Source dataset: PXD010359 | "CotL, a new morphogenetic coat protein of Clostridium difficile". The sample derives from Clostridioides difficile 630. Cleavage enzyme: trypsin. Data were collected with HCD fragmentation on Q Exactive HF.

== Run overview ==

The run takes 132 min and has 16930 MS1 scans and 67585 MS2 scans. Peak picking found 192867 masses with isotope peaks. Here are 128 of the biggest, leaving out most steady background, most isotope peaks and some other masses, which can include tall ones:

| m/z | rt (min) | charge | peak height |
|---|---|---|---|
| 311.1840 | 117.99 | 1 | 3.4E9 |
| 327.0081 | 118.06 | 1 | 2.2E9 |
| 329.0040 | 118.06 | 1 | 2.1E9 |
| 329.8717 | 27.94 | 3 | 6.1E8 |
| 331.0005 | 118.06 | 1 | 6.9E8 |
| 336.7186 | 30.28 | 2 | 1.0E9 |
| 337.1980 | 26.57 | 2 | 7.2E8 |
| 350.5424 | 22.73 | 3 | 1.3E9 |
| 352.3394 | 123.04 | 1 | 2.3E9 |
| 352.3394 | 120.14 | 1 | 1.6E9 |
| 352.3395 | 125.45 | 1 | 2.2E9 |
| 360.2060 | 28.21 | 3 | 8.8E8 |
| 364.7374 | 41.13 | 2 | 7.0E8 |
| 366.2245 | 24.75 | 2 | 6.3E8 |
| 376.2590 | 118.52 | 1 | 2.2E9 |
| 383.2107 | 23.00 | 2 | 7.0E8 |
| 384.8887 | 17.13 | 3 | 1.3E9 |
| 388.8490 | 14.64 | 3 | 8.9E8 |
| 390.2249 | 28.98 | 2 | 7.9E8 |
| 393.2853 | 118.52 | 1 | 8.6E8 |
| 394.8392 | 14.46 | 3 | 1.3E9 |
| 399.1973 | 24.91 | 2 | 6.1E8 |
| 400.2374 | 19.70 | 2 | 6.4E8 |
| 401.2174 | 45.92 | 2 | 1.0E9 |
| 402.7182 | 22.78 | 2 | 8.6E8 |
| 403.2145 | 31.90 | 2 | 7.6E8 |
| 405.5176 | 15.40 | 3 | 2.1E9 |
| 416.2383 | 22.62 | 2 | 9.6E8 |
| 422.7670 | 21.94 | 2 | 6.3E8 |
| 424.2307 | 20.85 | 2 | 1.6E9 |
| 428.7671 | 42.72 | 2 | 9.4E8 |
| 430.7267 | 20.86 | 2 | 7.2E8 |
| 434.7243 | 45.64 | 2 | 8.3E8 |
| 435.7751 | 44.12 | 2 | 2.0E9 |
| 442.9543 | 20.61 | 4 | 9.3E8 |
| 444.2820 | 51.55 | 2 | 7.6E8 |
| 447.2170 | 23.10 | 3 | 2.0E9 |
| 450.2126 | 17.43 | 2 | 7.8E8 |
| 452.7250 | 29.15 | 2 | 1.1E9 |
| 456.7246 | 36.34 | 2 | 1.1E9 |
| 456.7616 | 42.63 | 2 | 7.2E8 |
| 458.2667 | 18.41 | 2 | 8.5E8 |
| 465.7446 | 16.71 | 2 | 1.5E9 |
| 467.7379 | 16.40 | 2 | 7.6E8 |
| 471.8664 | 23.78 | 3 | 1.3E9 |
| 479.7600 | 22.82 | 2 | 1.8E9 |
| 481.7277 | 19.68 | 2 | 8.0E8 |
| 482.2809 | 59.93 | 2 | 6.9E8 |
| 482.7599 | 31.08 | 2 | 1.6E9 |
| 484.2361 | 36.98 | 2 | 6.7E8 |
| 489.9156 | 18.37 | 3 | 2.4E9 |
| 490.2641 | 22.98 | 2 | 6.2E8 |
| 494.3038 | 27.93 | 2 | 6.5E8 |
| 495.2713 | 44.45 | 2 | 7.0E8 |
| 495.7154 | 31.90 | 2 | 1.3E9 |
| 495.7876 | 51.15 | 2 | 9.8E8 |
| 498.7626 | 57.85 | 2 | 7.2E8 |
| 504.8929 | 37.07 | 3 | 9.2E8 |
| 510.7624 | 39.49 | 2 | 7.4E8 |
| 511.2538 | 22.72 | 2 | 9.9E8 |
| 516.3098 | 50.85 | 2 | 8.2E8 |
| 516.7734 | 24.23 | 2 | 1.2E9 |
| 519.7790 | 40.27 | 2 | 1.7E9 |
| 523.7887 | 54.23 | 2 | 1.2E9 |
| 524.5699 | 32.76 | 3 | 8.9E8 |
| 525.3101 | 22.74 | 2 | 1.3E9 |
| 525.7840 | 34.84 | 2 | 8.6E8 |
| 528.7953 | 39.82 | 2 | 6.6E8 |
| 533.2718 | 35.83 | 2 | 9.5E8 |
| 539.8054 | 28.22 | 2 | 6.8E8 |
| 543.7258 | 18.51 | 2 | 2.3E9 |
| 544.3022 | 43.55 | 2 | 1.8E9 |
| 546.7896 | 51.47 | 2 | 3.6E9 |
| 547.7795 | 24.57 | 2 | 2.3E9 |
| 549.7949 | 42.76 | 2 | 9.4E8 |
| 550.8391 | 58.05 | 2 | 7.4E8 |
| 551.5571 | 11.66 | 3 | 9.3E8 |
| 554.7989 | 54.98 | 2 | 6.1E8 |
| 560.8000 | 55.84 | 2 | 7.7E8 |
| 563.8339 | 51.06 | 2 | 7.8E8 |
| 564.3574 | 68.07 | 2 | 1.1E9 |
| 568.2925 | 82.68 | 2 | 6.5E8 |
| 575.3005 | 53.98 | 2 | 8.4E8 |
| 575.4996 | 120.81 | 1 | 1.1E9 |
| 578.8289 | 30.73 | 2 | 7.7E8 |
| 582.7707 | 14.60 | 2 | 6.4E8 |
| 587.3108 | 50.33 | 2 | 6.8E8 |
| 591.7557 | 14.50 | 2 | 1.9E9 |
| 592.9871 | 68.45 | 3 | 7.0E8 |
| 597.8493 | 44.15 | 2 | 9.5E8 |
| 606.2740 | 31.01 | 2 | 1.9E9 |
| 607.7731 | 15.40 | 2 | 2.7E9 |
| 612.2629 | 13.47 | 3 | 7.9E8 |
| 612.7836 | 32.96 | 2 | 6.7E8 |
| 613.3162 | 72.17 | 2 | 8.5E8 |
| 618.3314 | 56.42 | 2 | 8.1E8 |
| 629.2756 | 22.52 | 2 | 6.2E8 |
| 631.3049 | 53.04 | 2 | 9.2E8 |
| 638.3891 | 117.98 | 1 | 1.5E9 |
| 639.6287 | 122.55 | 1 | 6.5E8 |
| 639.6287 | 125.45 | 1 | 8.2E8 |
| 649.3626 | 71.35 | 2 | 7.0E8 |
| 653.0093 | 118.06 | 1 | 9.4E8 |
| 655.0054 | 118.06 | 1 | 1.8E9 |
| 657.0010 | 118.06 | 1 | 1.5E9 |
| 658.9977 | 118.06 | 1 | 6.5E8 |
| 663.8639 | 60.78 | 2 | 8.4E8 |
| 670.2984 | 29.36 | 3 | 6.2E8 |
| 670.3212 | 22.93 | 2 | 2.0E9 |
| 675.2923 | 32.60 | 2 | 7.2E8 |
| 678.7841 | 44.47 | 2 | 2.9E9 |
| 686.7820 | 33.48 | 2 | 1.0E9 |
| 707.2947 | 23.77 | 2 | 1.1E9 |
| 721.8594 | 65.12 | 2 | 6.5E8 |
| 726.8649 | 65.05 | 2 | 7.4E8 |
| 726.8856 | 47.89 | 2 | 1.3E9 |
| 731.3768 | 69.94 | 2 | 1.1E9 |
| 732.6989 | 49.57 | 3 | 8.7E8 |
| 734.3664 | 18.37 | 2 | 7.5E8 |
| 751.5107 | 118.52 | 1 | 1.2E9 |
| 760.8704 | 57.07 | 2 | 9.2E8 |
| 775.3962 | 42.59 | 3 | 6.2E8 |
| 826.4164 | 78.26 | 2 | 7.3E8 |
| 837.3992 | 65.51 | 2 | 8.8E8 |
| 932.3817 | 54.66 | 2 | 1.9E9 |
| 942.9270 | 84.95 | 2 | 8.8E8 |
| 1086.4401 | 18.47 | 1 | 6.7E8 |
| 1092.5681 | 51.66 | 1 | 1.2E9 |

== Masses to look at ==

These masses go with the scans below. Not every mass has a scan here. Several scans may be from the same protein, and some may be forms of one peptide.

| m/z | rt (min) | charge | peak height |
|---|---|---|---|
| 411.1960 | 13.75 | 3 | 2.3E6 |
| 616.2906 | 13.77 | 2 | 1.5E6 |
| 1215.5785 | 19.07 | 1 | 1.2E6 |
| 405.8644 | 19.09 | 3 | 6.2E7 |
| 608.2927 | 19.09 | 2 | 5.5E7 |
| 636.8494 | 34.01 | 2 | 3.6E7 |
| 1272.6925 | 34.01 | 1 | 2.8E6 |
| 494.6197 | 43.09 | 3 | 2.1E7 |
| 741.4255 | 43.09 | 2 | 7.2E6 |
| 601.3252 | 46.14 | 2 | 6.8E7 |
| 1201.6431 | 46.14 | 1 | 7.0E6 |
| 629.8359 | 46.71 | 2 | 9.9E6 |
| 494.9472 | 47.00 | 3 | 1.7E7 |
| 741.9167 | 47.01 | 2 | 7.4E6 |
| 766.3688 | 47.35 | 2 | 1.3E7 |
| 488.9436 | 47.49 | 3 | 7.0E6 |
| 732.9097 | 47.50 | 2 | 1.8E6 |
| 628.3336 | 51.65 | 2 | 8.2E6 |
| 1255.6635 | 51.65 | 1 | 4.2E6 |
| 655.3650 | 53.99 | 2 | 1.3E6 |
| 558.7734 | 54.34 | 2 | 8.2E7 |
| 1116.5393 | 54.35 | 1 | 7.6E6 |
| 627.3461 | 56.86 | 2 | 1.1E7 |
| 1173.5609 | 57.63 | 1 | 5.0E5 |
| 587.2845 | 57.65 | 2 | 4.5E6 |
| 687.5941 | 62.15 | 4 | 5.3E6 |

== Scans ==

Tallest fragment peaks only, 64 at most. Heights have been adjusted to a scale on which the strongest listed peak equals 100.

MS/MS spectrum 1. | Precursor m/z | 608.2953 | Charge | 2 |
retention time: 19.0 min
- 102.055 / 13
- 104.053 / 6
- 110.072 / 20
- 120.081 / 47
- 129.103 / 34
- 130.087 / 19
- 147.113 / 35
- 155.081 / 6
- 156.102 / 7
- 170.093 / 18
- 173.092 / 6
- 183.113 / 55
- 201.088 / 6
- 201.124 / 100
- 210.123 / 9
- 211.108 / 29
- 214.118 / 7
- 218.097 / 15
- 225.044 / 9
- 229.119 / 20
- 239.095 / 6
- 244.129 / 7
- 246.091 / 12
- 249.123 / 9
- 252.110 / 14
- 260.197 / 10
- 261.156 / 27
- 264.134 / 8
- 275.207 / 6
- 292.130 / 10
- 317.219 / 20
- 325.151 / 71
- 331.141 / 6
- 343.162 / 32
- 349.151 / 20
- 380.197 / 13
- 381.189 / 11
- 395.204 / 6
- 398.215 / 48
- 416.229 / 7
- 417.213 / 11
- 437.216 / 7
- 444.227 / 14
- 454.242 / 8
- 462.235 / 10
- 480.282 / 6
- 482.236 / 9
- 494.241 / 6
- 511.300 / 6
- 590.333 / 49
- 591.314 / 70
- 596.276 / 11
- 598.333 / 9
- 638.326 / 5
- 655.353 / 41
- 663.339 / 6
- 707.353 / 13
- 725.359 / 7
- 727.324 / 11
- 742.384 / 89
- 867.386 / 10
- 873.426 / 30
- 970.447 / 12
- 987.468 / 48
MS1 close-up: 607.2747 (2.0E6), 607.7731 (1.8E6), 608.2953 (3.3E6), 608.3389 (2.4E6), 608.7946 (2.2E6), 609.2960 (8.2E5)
Annotation: 147.113: y1 | 261.156: y2 | 398.215: y3 | 511.300: y4 | 598.333: y5 | 655.353: y6 | 742.384: y7 | 873.426: y8 | 437.216: y8^2 | 987.468: y9 | 494.241: y9^2 | 229.119: b2 | 343.162: b3 | 129.103: y1-H2O | 130.087: y1-NH3 | 244.129: y2-NH3 | 381.189: y3-NH3 | 638.326: y6-NH3 | 725.359: y7-NH3 | 970.447: y9-NH3 | 211.108: b2-H2O | 325.151: b3-H2O | 102.055: a1 | 201.124: a2 | 214.118: int VN | 218.097: int NM-CO | 246.091: int NM | 252.110: int HN | 395.204: int GSIH | 104.053: immonium M | 110.072: immonium H
Match: EVNMSGSIHNK
Confidence in the match: 99%
Other possibilities: none
Source protein: endopeptidase La (CD630_05640, Q189A7)

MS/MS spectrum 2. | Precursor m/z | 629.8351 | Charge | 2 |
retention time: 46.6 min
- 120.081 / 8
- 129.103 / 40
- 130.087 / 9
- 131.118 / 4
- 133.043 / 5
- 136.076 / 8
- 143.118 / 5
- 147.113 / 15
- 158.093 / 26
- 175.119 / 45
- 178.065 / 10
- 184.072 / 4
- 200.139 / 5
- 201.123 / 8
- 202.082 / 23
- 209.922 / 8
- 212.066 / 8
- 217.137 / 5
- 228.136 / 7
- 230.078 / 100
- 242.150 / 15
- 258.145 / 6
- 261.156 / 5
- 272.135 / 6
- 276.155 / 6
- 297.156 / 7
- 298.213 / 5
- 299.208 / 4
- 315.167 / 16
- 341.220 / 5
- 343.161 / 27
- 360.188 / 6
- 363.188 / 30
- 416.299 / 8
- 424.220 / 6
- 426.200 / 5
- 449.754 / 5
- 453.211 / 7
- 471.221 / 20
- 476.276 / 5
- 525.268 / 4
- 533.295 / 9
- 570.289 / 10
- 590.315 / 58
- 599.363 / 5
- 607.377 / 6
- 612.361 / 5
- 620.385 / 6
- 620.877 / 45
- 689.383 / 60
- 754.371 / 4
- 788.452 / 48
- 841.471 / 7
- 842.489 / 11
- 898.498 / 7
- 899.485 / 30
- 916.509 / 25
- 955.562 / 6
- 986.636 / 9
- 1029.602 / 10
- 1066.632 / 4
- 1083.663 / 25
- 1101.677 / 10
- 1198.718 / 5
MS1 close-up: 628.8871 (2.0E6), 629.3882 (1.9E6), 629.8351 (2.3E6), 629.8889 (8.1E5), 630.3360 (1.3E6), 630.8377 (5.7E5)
Annotation: 147.113: y1 | 276.155: y2 | 363.188: y3 | 476.276: y4 | 533.295: y5 | 590.315: y6 | 689.383: y7 | 788.452: y8 | 916.509: y9 | 1029.602: y10 | 230.078: b2 | 343.161: b3 | 471.221: b4 | 570.289: b5 | 129.103: y1-H2O | 130.087: y1-NH3 | 258.145: y2-H2O | 898.498: y9-H2O | 899.485: y9-NH3 | 449.754: y9-H2O^2 | 212.066: b2-H2O | 453.211: b4-H2O | 202.082: a2 | 315.167: a3 | 200.139: int QV-CO | 201.123: int IS | 228.136: int QV | 242.150: int IQ | 341.220: int IQV
Match: [+57.0215]-GDIQVVGGISEK
Confidence in the match: 65%
Other possibilities: GD[+57.0215]IQVVGGISEK (5%)
Source protein: endopeptidase La (CD630_05640, Q189A7), if the peptide is right

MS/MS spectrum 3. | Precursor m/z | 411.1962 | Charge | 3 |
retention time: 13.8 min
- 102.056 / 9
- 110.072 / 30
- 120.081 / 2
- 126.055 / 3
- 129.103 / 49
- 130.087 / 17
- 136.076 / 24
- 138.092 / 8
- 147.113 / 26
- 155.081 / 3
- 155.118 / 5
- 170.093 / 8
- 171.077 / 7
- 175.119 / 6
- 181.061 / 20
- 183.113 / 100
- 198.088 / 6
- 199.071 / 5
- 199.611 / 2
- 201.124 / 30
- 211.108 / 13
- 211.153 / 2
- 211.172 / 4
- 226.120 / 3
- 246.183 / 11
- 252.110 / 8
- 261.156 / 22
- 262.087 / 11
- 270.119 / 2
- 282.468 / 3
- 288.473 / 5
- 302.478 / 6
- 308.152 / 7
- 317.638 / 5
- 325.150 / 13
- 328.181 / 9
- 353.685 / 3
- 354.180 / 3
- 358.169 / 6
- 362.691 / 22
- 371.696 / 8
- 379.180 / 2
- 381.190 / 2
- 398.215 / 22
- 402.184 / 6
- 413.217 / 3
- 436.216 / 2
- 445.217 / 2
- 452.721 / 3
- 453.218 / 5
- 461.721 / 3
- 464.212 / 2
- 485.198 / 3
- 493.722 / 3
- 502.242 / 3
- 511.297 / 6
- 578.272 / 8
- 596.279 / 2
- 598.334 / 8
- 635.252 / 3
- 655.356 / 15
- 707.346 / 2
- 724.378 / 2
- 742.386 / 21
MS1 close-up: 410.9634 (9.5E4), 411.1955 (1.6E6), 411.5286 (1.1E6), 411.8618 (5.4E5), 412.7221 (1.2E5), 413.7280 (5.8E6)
Compared with scan 1, this peptide measures about 15.99 Da heavier. Shared peaks include scan 1's y1, y2, y3, y4, y5, y6 and y7. Moved by the same mass, divided by the ion's charge: that scan's y8^2 to 445.217, y9^2 to 502.242.
Annotation: 147.113: y1 | 261.156: y2 | 398.215: y3 | 199.611: y3^2 | 511.297: y4 | 598.334: y5 | 655.356: y6 | 328.181: y6^2 | 742.386: y7 | 371.696: y7^2 | 445.217: y8^2 | 502.242: y9^2 | 129.103: y1-H2O | 130.087: y1-NH3 | 381.190: y3-NH3 | 724.378: y7-H2O | 362.691: y7-H2O^2 | 413.217: y8-CH4SO^2 | 436.216: y8-H2O^2 | 493.722: y9-NH3^2 | 211.108: b2-H2O | 325.150: b3-H2O | 102.056: a1 | 201.124: a2 | 252.110: int HN | 262.087: int NM[+15.9949] | 110.072: immonium H
Match: EVNM[+15.9949]SGSIHNK
Confidence in the match: 99%
Other possibilities: none
Source protein: endopeptidase La (CD630_05640, Q189A7)

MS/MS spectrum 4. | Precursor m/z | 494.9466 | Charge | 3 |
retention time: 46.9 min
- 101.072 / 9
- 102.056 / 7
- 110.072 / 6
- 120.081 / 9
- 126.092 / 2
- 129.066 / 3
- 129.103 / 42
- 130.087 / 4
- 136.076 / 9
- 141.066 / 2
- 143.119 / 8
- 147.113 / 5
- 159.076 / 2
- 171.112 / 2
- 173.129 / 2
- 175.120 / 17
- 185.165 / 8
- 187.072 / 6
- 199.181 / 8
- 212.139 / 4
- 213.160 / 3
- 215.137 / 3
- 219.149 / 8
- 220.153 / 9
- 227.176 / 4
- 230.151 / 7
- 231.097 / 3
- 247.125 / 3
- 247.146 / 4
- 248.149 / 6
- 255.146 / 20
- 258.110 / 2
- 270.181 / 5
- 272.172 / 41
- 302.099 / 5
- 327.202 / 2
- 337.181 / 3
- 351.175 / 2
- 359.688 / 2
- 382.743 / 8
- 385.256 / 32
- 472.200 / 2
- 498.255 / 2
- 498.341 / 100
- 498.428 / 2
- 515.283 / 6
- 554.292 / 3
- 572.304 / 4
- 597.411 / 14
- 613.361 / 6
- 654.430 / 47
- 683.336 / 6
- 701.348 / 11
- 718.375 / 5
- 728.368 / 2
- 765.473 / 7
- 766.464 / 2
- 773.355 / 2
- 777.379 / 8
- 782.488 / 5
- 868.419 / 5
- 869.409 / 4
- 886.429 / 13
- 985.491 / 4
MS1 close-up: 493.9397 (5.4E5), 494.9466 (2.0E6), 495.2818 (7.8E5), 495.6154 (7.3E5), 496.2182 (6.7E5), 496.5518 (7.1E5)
Annotation: 175.120: y1 | 272.172: y2 | 385.256: y3 | 498.341: y4 | 597.411: y5 | 654.430: y6 | 782.488: y7 | 230.151: b2 | 515.283: b5 | 572.304: b6 | 701.348: b7 | 351.175: b7^2 | 886.429: b9 | 985.491: b10 | 255.146: y2-NH3 | 212.139: b2-H2O | 498.255: b5-NH3 | 554.292: b6-H2O | 683.336: b7-H2O | 868.419: b9-H2O | 869.409: b9-NH3 | 143.119: int GL-CO | 159.076: int GE-CO | 171.112: int GL | 185.165: int VI-CO | 187.072: int GE | 199.181: int II-CO | 213.160: int VI | 227.176: int II | 258.110: int EQ | 270.181: int GVI | 302.099: int N[+0.9840]GE | 101.072: immonium Q | 102.056: immonium E
Match: TKGLN[+0.9840]GEQGVIIPR
Confidence in the match: 90%
Other possibilities: none
Source protein: endopeptidase La (CD630_05640, Q189A7)

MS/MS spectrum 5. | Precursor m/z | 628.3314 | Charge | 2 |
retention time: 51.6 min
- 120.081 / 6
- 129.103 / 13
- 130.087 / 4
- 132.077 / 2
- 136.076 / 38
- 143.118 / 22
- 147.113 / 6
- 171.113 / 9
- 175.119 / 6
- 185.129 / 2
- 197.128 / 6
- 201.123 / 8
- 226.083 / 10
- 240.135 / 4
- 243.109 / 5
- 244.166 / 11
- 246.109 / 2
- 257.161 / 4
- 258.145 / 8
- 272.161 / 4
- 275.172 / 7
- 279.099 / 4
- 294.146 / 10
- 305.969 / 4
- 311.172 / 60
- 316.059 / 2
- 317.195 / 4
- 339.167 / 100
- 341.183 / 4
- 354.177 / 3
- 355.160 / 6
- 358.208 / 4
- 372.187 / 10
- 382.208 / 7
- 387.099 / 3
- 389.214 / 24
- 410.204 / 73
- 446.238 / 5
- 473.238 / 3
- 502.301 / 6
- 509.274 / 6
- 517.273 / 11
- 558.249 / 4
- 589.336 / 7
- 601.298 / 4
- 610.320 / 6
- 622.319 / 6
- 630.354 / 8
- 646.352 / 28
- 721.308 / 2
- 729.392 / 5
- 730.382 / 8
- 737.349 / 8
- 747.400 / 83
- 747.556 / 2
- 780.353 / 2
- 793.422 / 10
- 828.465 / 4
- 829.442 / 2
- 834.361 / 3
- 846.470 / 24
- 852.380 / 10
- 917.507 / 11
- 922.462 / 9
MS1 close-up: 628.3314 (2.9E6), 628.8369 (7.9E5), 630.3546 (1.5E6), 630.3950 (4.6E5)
Annotation: 147.113: y1 | 275.172: y2 | 389.214: y3 | 502.301: y4 | 589.336: y5 | 646.352: y6 | 747.400: y7 | 846.470: y8 | 917.507: y9 | 226.083: b2 | 339.167: b3 | 410.204: b4 | 509.274: b5 | 610.320: b6 | 129.103: y1-H2O | 130.087: y1-NH3 | 257.161: y2-H2O | 258.145: y2-NH3 | 372.187: y3-NH3 | 729.392: y7-H2O | 828.465: y8-H2O | 829.442: y8-NH3 | 737.349: b8-NH3 | 311.172: a3 | 382.208: a4 | 143.118: int AV-CO | 171.113: int AV | 185.129: int IA | 201.123: int VT | 243.109: int NQ | 246.109: int TGS | 272.161: int AVT
Match: [-17.0265]-QNIAVTGSINQK
Confidence in the match: 90%
Other possibilities: none
Source protein: endopeptidase La (CD630_05640, Q189A7)

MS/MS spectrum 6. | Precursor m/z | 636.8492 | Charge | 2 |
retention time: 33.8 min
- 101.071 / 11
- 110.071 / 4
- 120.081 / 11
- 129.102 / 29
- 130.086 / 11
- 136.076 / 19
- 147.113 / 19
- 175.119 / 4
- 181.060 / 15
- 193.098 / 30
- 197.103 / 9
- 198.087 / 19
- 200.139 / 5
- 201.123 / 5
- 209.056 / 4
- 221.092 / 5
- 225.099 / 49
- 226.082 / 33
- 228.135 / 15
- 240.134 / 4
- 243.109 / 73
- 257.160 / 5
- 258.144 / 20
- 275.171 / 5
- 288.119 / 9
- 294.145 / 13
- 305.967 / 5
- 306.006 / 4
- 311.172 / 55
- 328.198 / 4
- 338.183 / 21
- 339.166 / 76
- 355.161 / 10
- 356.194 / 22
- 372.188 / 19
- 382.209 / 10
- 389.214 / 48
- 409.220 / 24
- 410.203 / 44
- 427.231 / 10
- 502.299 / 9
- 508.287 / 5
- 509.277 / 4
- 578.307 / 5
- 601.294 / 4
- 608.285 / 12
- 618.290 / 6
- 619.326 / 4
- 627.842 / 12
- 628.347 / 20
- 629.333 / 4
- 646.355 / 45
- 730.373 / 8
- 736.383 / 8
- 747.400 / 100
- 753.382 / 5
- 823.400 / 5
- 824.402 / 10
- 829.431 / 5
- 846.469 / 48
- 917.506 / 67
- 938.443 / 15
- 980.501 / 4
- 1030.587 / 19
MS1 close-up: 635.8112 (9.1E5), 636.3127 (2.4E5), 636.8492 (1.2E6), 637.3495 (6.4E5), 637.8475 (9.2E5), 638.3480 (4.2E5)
Compared with scan 5, this peptide measures about 17.04 Da heavier. Shared peaks include scan 5's y1, y2, y3, y4, y6, y7, y8 and y9. Shifted by that mass: that scan's b3 to 356.194, b4 to 427.231.
Annotation: 147.113: y1 | 275.171: y2 | 389.214: y3 | 502.299: y4 | 646.355: y6 | 747.400: y7 | 846.469: y8 | 917.506: y9 | 1030.587: y10 | 243.109: b2 | 356.194: b3 | 427.231: b4 | 129.102: y1-H2O | 130.086: y1-NH3 | 257.160: y2-H2O | 258.144: y2-NH3 | 372.188: y3-NH3 | 629.333: y6-NH3 | 730.373: y7-NH3 | 225.099: b2-H2O | 226.082: b2-NH3 | 338.183: b3-H2O | 339.166: b3-NH3 | 409.220: b4-H2O | 410.203: b4-NH3 | 508.287: b5-H2O | 509.277: b5-NH3 | 753.382: b8-H2O | 101.071: a1 | 328.198: a3 | 627.842: prec-H2O^2 | 200.139: int NI-CO | 201.123: int VT | 228.135: int NI
Match: QNIAVTGSINQK
Confidence in the match: 99%
Other possibilities: none
Source protein: endopeptidase La (CD630_05640, Q189A7)

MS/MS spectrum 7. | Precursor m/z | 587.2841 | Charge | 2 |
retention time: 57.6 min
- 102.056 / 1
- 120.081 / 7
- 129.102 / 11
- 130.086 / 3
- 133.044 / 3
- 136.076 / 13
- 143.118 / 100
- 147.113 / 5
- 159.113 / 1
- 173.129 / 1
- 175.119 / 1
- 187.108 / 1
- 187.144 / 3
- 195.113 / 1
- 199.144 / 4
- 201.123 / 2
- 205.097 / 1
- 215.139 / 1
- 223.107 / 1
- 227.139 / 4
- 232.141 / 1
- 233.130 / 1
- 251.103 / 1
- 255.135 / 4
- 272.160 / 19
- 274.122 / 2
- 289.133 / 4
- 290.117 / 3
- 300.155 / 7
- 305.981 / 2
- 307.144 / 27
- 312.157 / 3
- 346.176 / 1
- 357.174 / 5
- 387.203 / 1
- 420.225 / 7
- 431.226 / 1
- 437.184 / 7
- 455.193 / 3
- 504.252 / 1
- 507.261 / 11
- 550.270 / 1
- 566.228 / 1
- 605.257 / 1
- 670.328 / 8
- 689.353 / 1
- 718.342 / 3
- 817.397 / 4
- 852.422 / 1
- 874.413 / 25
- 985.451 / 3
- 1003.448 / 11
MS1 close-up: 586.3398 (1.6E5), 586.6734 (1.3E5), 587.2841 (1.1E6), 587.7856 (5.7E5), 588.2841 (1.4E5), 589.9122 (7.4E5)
Annotation: 147.113: y1 | 307.144: y2 | 420.225: y3 | 507.261: y4 | 670.328: y5 | 817.397: y6 | 874.413: y7 | 1003.448: y8 | 300.155: b2 | 357.174: b3 | 504.252: b4 | 129.102: y1-H2O | 130.086: y1-NH3 | 289.133: y2-H2O | 290.117: y2-NH3 | 985.451: y8-H2O | 143.118: a1 | 272.160: a2 | 173.129: int SI-CO | 201.123: int SI | 205.097: int GF | 223.107: int YS-CO | 251.103: int YS | 274.122: int IC[+57.0215] | 455.193: int GFYS | 102.056: immonium E | 120.081: immonium F | 133.044: immonium C(cam) | 136.076: immonium Y
Match: [+57.0215]-IEGFYSIC[+57.0215]K
Confidence in the match: 90%
Other possibilities: none
Source protein: endopeptidase La (CD630_05640, Q189A7)

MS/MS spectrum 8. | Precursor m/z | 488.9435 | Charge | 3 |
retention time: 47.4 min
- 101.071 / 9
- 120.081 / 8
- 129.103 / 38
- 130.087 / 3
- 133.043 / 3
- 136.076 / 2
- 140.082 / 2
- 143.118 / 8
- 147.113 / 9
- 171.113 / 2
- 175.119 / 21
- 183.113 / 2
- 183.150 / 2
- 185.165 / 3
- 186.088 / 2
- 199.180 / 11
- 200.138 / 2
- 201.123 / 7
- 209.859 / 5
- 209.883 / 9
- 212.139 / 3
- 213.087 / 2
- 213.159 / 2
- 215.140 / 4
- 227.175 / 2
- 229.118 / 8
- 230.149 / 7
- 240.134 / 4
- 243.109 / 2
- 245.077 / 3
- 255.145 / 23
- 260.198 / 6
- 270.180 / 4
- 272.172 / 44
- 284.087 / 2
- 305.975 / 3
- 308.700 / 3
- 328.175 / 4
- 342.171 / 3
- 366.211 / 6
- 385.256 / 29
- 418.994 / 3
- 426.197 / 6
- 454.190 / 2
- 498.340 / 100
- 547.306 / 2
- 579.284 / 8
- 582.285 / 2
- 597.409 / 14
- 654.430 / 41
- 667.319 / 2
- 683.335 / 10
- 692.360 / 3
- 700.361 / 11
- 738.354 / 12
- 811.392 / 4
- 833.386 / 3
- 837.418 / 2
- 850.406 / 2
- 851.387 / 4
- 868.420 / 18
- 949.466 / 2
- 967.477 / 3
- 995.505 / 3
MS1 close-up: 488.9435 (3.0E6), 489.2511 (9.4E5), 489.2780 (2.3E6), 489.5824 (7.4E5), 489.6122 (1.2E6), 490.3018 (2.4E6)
Compared with scan 4, the neutral mass is about 18.01 Da lighter. Recurring here: scan 4's b2, y1, y2, y3, y4, y5 and y6. Moved by the same mass, divided by the ion's charge: scan 4's b7 to 683.335, b7^2 to 342.171, b9 to 868.420, b10 to 967.477.
Annotation: 175.119: y1 | 272.172: y2 | 385.256: y3 | 498.340: y4 | 597.409: y5 | 654.430: y6 | 230.149: b2 | 683.335: b7 | 342.171: b7^2 | 811.392: b8 | 868.420: b9 | 967.477: b10 | 255.145: y2-NH3 | 212.139: b2-H2O | 240.134: b5-H2O^2 | 850.406: b9-H2O | 851.387: b9-NH3 | 426.197: b9-NH3^2 | 949.466: b10-H2O | 143.118: int GL-CO | 171.113: int GL | 185.165: int VI-CO | 186.088: int QG | 199.180: int II-CO | 213.159: int VI | 227.175: int II | 270.180: int GVI | 284.087: int N[-17.0265]GE | 101.071: immonium Q
Match: TKGLN[-17.0265]GEQGVIIPR
Confidence in the match: 65%
Other possibilities: none
Source protein: endopeptidase La (CD630_05640, Q189A7), if the peptide is right

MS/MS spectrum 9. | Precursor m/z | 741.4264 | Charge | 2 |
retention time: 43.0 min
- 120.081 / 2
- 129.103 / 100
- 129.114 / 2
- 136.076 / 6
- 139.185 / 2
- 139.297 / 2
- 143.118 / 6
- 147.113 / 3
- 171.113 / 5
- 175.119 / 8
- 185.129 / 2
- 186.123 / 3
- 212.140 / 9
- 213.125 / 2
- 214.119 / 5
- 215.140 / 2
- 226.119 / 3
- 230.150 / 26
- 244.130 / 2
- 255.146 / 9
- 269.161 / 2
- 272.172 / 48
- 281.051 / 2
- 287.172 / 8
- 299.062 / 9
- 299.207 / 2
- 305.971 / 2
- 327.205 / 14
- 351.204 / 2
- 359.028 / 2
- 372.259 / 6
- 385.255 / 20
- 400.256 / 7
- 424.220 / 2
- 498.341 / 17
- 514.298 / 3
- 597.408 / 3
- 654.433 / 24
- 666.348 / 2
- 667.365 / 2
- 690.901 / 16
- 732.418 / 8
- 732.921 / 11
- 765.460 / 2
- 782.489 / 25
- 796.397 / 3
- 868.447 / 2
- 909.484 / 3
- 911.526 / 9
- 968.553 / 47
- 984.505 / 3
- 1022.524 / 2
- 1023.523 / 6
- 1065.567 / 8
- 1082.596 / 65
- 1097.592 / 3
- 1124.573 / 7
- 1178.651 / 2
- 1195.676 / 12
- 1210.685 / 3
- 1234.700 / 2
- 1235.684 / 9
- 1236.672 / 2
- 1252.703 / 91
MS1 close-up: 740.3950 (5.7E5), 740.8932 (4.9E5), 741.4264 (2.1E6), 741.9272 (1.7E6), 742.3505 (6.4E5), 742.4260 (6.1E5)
Compared with scan 4, the neutral mass is about 0.98 Da lighter. Recurring here: that scan's b2, y1, y2, y3, y4, y5, y6 and y7. Shifted by that mass: that scan's b5 to 514.298, b10 to 984.505.
Annotation: 175.119: y1 | 272.172: y2 | 385.255: y3 | 498.341: y4 | 597.408: y5 | 654.433: y6 | 782.489: y7 | 911.526: y8 | 968.553: y9 | 1082.596: y10 | 1195.676: y11 | 1252.703: y12 | 690.901: y13^2 | 230.150: b2 | 287.172: b3 | 400.256: b4 | 514.298: b5 | 984.505: b10 | 1097.592: b11 | 1210.685: b12 | 255.146: y2-NH3 | 765.460: y7-NH3 | 1065.567: y10-NH3 | 1178.651: y11-NH3 | 1234.700: y12-H2O | 1235.684: y12-NH3 | 212.140: b2-H2O | 213.125: b2-NH3 | 269.161: b3-H2O | 372.259: a4 | 732.418: prec-H2O^2 | 143.118: int GL-CO | 171.113: int GL | 186.123: int KG | 299.207: int KGL | 129.114: immonium R | 732.921: prec-H2O^2 M+1
Match: TKGLNGEQGVIIPR
Confidence in the match: 99%
Other possibilities: none
Source protein: endopeptidase La (CD630_05640, Q189A7)

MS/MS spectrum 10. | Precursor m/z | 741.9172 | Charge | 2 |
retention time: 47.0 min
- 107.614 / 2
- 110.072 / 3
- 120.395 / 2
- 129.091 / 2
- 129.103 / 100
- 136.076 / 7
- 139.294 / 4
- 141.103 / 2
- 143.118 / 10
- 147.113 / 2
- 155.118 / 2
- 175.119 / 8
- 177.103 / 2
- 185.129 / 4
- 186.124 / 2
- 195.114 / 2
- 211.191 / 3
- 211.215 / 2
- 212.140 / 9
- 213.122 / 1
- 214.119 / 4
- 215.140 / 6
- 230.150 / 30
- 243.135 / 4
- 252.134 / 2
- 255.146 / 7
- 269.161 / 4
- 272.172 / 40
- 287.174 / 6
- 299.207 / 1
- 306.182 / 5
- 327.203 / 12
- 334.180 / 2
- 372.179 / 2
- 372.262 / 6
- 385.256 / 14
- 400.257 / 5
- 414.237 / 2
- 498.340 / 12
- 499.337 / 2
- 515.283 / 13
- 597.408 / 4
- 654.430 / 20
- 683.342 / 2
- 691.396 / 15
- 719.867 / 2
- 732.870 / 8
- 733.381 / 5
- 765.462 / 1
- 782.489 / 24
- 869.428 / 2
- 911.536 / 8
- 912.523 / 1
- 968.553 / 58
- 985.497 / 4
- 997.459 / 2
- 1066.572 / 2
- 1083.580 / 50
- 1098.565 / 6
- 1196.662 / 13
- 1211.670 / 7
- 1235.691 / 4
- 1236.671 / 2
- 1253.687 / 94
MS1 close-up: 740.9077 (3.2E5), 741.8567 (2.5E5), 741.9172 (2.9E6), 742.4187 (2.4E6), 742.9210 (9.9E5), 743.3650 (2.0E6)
Same neutral mass as scan 4, at another charge and at about the same time. Recurring here: that scan's b10, y1, y2, y3, y4, y5, y6 and y7.
Annotation: 175.119: y1 | 272.172: y2 | 385.256: y3 | 498.340: y4 | 597.408: y5 | 654.430: y6 | 782.489: y7 | 911.536: y8 | 968.553: y9 | 1083.580: y10 | 1196.662: y11 | 1253.687: y12 | 691.396: y13^2 | 230.150: b2 | 287.174: b3 | 400.257: b4 | 515.283: b5 | 985.497: b10 | 1211.670: b12 | 255.146: y2-NH3 | 765.462: y7-NH3 | 212.140: b2-H2O | 213.122: b2-NH3 | 269.161: b3-H2O | 683.342: b7-H2O | 372.262: a4 | 186.124: int KG | 299.207: int KGL | 414.237: int KGLN[+0.9840]
Match: TKGLN[+0.9840]GEQGVIIPR
Confidence in the match: 99%
Other possibilities: none
Source protein: endopeptidase La (CD630_05640, Q189A7)

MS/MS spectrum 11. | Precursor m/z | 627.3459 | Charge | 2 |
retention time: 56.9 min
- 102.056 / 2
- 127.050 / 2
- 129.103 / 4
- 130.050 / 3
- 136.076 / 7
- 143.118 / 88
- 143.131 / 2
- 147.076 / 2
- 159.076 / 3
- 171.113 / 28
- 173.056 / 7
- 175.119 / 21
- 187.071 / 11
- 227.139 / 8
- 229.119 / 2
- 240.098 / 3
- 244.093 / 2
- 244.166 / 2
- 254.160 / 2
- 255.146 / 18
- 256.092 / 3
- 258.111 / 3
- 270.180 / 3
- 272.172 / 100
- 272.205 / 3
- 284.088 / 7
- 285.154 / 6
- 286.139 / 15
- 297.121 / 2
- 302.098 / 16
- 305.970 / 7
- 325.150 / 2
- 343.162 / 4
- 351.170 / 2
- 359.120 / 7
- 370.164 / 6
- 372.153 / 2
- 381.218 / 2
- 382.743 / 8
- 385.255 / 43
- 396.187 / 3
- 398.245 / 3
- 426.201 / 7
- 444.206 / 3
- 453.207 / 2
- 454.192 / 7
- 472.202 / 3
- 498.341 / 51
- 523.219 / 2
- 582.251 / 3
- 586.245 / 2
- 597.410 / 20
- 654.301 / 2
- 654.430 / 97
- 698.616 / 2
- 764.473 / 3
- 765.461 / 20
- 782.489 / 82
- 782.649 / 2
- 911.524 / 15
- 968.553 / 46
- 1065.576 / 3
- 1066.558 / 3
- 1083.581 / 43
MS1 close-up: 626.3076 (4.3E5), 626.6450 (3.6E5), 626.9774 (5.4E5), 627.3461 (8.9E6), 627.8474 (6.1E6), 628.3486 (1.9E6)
Relative to scan 4, the neutral mass is about 229.14 Da lighter. The peaks in common include scan 4's y1, y2, y3, y4, y5, y6 and y7. Shifted by that mass: scan 4's b5 to 286.139 (b3 here), b6 to 343.162 (b4 here), b7 to 472.202 (b5 here).
Annotation: 175.119: y1 | 272.172: y2 | 385.255: y3 | 498.341: y4 | 597.410: y5 | 654.430: y6 | 782.489: y7 | 911.524: y8 | 968.553: y9 | 1083.581: y10 | 171.113: b2 | 286.139: b3 | 343.162: b4 | 472.202: b5 | 254.160: y2-H2O | 255.146: y2-NH3 | 765.461: y7-NH3 | 1065.576: y10-H2O | 1066.558: y10-NH3 | 325.150: b4-H2O | 454.192: b5-H2O | 582.251: b6-H2O | 143.118: a2 | 444.206: a5 | 159.076: int GE-CO | 173.056: int N[+0.9840]G | 187.071: int GE | 229.119: int LN[+0.9840] | 240.098: int EQ-H2O | 258.111: int EQ | 270.180: int GVI | 284.088: int N[+0.9840]GE-H2O | 285.154: int QGV | 302.098: int N[+0.9840]GE | 372.153: int GEQG | 102.056: immonium E
Match: GLN[+0.9840]GEQGVIIPR
Confidence in the match: 99%
Other possibilities: none
Source protein: endopeptidase La (CD630_05640, Q189A7)

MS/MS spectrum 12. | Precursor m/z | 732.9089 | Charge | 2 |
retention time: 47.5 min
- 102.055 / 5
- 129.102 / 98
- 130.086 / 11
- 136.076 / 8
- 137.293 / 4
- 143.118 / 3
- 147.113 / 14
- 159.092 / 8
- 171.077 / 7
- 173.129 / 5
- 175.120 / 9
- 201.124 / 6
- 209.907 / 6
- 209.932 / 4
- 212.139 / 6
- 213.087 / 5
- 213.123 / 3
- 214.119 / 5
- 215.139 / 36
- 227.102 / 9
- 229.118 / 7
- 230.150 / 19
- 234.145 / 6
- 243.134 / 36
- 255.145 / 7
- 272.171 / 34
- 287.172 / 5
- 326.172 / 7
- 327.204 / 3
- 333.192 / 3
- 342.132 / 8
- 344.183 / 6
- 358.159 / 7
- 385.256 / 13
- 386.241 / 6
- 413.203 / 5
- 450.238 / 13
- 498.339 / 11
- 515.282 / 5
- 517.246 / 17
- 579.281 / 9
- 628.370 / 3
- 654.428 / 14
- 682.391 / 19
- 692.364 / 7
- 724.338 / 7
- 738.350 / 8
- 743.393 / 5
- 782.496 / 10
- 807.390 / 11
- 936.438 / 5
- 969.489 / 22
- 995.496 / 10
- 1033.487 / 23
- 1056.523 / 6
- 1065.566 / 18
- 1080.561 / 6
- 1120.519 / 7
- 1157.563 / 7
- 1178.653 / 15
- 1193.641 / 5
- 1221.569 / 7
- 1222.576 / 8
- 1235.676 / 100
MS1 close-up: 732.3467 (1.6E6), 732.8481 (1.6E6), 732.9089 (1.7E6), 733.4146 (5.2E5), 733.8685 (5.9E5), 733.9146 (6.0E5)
Compared with scan 9, this peptide measures about 17.03 Da lighter. Shared peaks include that scan's b2, b3, y1, y2, y3, y4, y6 and y7. Moved by the same mass: scan 9's b11 to 1080.561, b12 to 1193.641, y10 to 1065.566, y11 to 1178.653, y12 to 1235.676.
Annotation: 175.120: y1 | 272.171: y2 | 385.256: y3 | 498.339: y4 | 654.428: y6 | 782.496: y7 | 1065.566: y10 | 1178.653: y11 | 1235.676: y12 | 682.391: y13^2 | 230.150: b2 | 287.172: b3 | 1080.561: b11 | 1193.641: b12 | 255.145: y2-NH3 | 212.139: b2-H2O | 213.123: b2-NH3 | 102.055: immonium E
Match: TKGLN[-17.0265]GEQGVIIPR
Confidence in the match: 70%
Other possibilities: none
Source protein: endopeptidase La (CD630_05640, Q189A7), if the peptide is right

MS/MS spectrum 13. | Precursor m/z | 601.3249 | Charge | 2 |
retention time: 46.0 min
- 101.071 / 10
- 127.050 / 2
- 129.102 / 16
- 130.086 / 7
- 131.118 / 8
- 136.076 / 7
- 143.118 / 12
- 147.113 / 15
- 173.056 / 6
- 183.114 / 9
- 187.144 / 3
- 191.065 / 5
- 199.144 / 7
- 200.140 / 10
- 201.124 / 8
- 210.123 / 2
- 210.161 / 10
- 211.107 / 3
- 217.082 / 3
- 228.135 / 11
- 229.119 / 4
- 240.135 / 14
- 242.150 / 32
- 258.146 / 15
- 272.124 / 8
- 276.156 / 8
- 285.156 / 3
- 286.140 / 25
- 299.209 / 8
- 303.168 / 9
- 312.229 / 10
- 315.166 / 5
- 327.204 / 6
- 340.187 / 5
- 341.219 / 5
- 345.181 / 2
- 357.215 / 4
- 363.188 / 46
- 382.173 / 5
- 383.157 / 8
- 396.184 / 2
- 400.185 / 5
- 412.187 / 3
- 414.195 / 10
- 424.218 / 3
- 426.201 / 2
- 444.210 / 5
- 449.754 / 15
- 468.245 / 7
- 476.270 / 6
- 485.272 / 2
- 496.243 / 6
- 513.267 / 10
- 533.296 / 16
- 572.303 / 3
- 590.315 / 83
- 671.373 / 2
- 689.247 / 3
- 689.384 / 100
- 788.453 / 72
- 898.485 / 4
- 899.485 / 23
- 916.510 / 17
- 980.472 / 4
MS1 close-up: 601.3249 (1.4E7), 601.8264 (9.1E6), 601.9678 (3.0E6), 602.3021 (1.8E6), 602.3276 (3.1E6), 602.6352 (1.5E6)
Annotation: 147.113: y1 | 276.156: y2 | 363.188: y3 | 476.270: y4 | 533.296: y5 | 590.315: y6 | 689.384: y7 | 788.453: y8 | 916.510: y9 | 173.056: b2 | 286.140: b3 | 414.195: b4 | 513.267: b5 | 129.102: y1-H2O | 130.086: y1-NH3 | 345.181: y3-H2O | 572.303: y6-H2O | 671.373: y7-H2O | 899.485: y9-NH3 | 449.754: y9-H2O^2 | 396.184: b4-H2O | 496.243: b5-NH3 | 258.146: a3 | 485.272: a5 | 183.114: int IS-H2O | 199.144: int VV | 200.140: int QV-CO | 201.124: int IS | 217.082: int SE | 228.135: int QV | 229.119: int DI | 242.150: int IQ | 315.166: int GGIS | 327.204: int QVV | 341.219: int IQV | 101.071: immonium Q
Match: GDIQVVGGISEK
Confidence in the match: 99%
Other possibilities: none
Source protein: endopeptidase La (CD630_05640, Q189A7)

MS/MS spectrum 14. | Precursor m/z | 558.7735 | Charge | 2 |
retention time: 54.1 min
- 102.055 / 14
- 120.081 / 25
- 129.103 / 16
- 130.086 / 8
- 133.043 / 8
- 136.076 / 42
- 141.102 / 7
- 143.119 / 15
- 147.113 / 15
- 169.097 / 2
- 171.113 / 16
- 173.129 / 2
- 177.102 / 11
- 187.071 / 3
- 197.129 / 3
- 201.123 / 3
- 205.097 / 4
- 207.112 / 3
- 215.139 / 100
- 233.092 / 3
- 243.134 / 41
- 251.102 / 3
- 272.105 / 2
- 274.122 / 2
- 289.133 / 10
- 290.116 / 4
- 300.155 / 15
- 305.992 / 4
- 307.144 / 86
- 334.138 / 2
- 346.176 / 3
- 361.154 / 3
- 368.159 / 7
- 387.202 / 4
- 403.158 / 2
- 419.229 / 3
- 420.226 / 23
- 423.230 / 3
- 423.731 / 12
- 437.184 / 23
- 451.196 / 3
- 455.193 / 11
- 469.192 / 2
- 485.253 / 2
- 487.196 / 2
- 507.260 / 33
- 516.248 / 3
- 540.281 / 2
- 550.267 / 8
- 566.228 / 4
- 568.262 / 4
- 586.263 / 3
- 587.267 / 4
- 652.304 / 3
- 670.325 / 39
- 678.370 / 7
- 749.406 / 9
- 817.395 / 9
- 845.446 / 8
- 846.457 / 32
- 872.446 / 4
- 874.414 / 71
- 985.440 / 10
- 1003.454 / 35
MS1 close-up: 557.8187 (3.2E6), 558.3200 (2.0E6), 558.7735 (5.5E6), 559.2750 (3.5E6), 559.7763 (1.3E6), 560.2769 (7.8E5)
Against scan 7, this peptide measures about 57.02 Da lighter. The peaks in common include that scan's y1, y2, y3, y4, y5, y6, y7 and y8. Shifted by that mass: that scan's b2 to 243.134, b3 to 300.155.
Annotation: 147.113: y1 | 307.144: y2 | 420.226: y3 | 507.260: y4 | 670.325: y5 | 817.395: y6 | 874.414: y7 | 1003.454: y8 | 243.134: b2 | 300.155: b3 | 129.103: y1-H2O | 130.086: y1-NH3 | 289.133: y2-H2O | 290.116: y2-NH3 | 985.440: y8-H2O | 215.139: a2 | 550.267: prec-NH3^2 | 173.129: int SI-CO | 177.102: int GF-CO | 187.071: int EG | 201.123: int SI | 205.097: int GF | 233.092: int YS-H2O | 251.102: int YS | 274.122: int IC[+57.0215] | 334.138: int EGF | 361.154: int SIC[+57.0215] | 368.159: int GFY | 455.193: int GFYS | 102.055: immonium E | 120.081: immonium F | 133.043: immonium C(cam) | 136.076: immonium Y
Match: IEGFYSIC[+57.0215]K
Confidence in the match: 99%
Other possibilities: none
Source protein: endopeptidase La (CD630_05640, Q189A7)

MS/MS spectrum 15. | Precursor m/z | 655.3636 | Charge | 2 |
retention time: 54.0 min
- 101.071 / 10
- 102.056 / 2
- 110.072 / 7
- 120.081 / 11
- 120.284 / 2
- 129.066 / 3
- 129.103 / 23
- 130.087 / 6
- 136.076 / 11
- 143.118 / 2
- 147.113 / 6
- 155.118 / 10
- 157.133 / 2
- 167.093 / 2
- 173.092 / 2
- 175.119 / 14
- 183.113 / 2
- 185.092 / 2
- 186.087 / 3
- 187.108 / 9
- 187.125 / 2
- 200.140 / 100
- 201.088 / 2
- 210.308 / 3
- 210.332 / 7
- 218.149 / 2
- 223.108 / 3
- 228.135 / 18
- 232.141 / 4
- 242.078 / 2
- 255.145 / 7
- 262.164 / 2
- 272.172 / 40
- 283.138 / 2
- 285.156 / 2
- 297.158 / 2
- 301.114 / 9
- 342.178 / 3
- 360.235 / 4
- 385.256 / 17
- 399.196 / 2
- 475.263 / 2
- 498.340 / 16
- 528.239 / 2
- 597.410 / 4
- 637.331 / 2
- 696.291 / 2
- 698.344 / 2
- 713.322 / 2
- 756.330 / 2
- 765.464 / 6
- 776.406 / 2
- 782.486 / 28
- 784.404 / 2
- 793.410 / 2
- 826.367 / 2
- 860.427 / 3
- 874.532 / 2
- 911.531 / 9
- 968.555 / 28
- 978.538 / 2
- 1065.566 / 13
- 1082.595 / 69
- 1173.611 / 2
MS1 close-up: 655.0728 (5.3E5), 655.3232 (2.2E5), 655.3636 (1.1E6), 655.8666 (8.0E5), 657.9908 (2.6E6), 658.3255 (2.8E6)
Compared with scan 11, this peptide measures about 56.04 Da heavier. Shared peaks include scan 11's y1, y2, y3, y4, y5, y7, y8 and y9. Shifted by that mass: scan 11's b3 to 342.178, b4 to 399.196, b5 to 528.239.
Annotation: 175.119: y1 | 272.172: y2 | 385.256: y3 | 498.340: y4 | 597.410: y5 | 782.486: y7 | 911.531: y8 | 968.555: y9 | 1082.595: y10 | 228.135: b2 | 342.178: b3 | 399.196: b4 | 528.239: b5 | 713.322: b7 | 255.145: y2-NH3 | 765.464: y7-NH3 | 1065.566: y10-NH3 | 696.291: b7-NH3 | 200.140: a2 | 186.087: int QG | 285.156: int LNG | 301.114: int NGE | 101.071: immonium Q | 102.056: immonium E
Match: [+57.0215]-GLNGEQGVIIPR
Confidence in the match: 70%
Other possibilities: none
Source protein: endopeptidase La (CD630_05640, Q189A7), if the peptide is right

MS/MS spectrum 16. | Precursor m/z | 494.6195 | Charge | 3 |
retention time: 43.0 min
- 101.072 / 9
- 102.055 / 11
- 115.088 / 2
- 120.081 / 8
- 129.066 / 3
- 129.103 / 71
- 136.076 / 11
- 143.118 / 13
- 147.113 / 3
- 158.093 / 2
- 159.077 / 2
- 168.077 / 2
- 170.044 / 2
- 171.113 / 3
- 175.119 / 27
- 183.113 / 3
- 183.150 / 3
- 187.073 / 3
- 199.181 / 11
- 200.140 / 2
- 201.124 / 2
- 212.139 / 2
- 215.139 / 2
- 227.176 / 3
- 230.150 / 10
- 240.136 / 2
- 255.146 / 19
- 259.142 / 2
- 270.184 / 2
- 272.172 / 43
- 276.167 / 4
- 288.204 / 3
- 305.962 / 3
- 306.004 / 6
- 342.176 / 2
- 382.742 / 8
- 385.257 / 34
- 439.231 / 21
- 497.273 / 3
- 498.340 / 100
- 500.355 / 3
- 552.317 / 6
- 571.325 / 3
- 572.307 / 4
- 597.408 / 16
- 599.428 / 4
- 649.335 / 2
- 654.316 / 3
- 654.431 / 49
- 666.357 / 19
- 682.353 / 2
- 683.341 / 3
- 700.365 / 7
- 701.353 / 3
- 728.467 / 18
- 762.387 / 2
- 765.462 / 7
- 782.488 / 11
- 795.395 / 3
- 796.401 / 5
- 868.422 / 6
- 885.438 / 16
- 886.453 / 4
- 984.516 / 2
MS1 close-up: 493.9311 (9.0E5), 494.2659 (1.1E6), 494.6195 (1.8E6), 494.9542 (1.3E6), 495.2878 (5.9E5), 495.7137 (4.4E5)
Same neutral mass as scan 9, at another charge and at about the same time. The peaks in common include that scan's b10, y1, y2, y3, y4, y5, y6 and y7.
Annotation: 175.119: y1 | 272.172: y2 | 385.257: y3 | 498.340: y4 | 597.408: y5 | 654.431: y6 | 782.488: y7 | 230.150: b2 | 571.325: b6 | 700.365: b7 | 885.438: b9 | 984.516: b10 | 158.093: y1-NH3 | 255.146: y2-NH3 | 765.462: y7-NH3 | 212.139: b2-H2O | 497.273: b5-NH3 | 682.353: b7-H2O | 683.341: b7-NH3 | 342.176: b7-NH3^2 | 868.422: b9-NH3 | 143.118: int GL-CO | 159.077: int GE-CO | 171.113: int GL | 187.073: int GE | 199.181: int II-CO | 227.176: int II | 270.184: int GVI | 101.072: immonium Q | 102.055: immonium E
Match: TKGLNGEQGVIIPR
Confidence in the match: 95%
Other possibilities: none
Source protein: endopeptidase La (CD630_05640, Q189A7)
Probably co-isolated: IDKTNLENIYTR, 3+, precursor 493.93. Ions: 276.167: y2 | 439.231: y3 | 552.317: y4 | 572.307: b5 | 666.357: y5

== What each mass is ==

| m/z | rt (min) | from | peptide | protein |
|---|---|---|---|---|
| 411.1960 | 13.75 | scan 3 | EVNM[+15.9949]SGSIHNK | endopeptidase La (Q189A7) |
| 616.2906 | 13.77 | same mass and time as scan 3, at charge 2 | EVNM[+15.9949]SGSIHNK | endopeptidase La (Q189A7) |
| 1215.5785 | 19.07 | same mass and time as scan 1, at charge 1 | EVNMSGSIHNK | endopeptidase La (Q189A7) |
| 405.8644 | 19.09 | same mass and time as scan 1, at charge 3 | EVNMSGSIHNK | endopeptidase La (Q189A7) |
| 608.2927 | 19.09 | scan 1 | EVNMSGSIHNK | endopeptidase La (Q189A7) |
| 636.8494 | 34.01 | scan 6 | QNIAVTGSINQK | endopeptidase La (Q189A7) |
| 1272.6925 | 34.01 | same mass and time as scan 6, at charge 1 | QNIAVTGSINQK | endopeptidase La (Q189A7) |
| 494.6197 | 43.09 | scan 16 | TKGLNGEQGVIIPR | endopeptidase La (Q189A7) |
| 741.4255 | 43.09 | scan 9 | TKGLNGEQGVIIPR | endopeptidase La (Q189A7) |
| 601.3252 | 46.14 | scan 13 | GDIQVVGGISEK | endopeptidase La (Q189A7) |
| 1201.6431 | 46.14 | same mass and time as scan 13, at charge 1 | GDIQVVGGISEK | endopeptidase La (Q189A7) |
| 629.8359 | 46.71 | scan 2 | [+57.0215]-GDIQVVGGISEK (uncertain) | endopeptidase La (Q189A7), if the peptide is right |
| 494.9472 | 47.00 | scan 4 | TKGLN[+0.9840]GEQGVIIPR | endopeptidase La (Q189A7) |
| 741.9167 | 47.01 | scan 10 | TKGLN[+0.9840]GEQGVIIPR | endopeptidase La (Q189A7) |
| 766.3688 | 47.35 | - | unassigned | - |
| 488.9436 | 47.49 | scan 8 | TKGLN[-17.0265]GEQGVIIPR (uncertain) | endopeptidase La (Q189A7), if the peptide is right |
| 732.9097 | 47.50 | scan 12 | TKGLN[-17.0265]GEQGVIIPR (uncertain) | endopeptidase La (Q189A7), if the peptide is right |
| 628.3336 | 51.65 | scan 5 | [-17.0265]-QNIAVTGSINQK | endopeptidase La (Q189A7) |
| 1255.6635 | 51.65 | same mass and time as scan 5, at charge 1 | [-17.0265]-QNIAVTGSINQK | endopeptidase La (Q189A7) |
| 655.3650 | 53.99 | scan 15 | [+57.0215]-GLNGEQGVIIPR (uncertain) | endopeptidase La (Q189A7), if the peptide is right |
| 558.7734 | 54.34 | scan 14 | IEGFYSIC[+57.0215]K | endopeptidase La (Q189A7) |
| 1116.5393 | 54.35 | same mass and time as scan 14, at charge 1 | IEGFYSIC[+57.0215]K | endopeptidase La (Q189A7) |
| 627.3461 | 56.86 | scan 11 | GLN[+0.9840]GEQGVIIPR | endopeptidase La (Q189A7) |
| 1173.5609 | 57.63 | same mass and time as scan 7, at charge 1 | [+57.0215]-IEGFYSIC[+57.0215]K | endopeptidase La (Q189A7) |
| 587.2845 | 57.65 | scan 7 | [+57.0215]-IEGFYSIC[+57.0215]K | endopeptidase La (Q189A7) |
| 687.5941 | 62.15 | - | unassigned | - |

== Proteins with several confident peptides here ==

- Scans 1, 3, 4, 5, 6, 7, 9, 10, 11, 13, 14 and 16: 6 peptides of endopeptidase La (CD630_05640, Q189A7). These scans cover residues 567-577 and 635-681 of its 745 residues. Scans 2, 8, 12 and 15 may belong here too.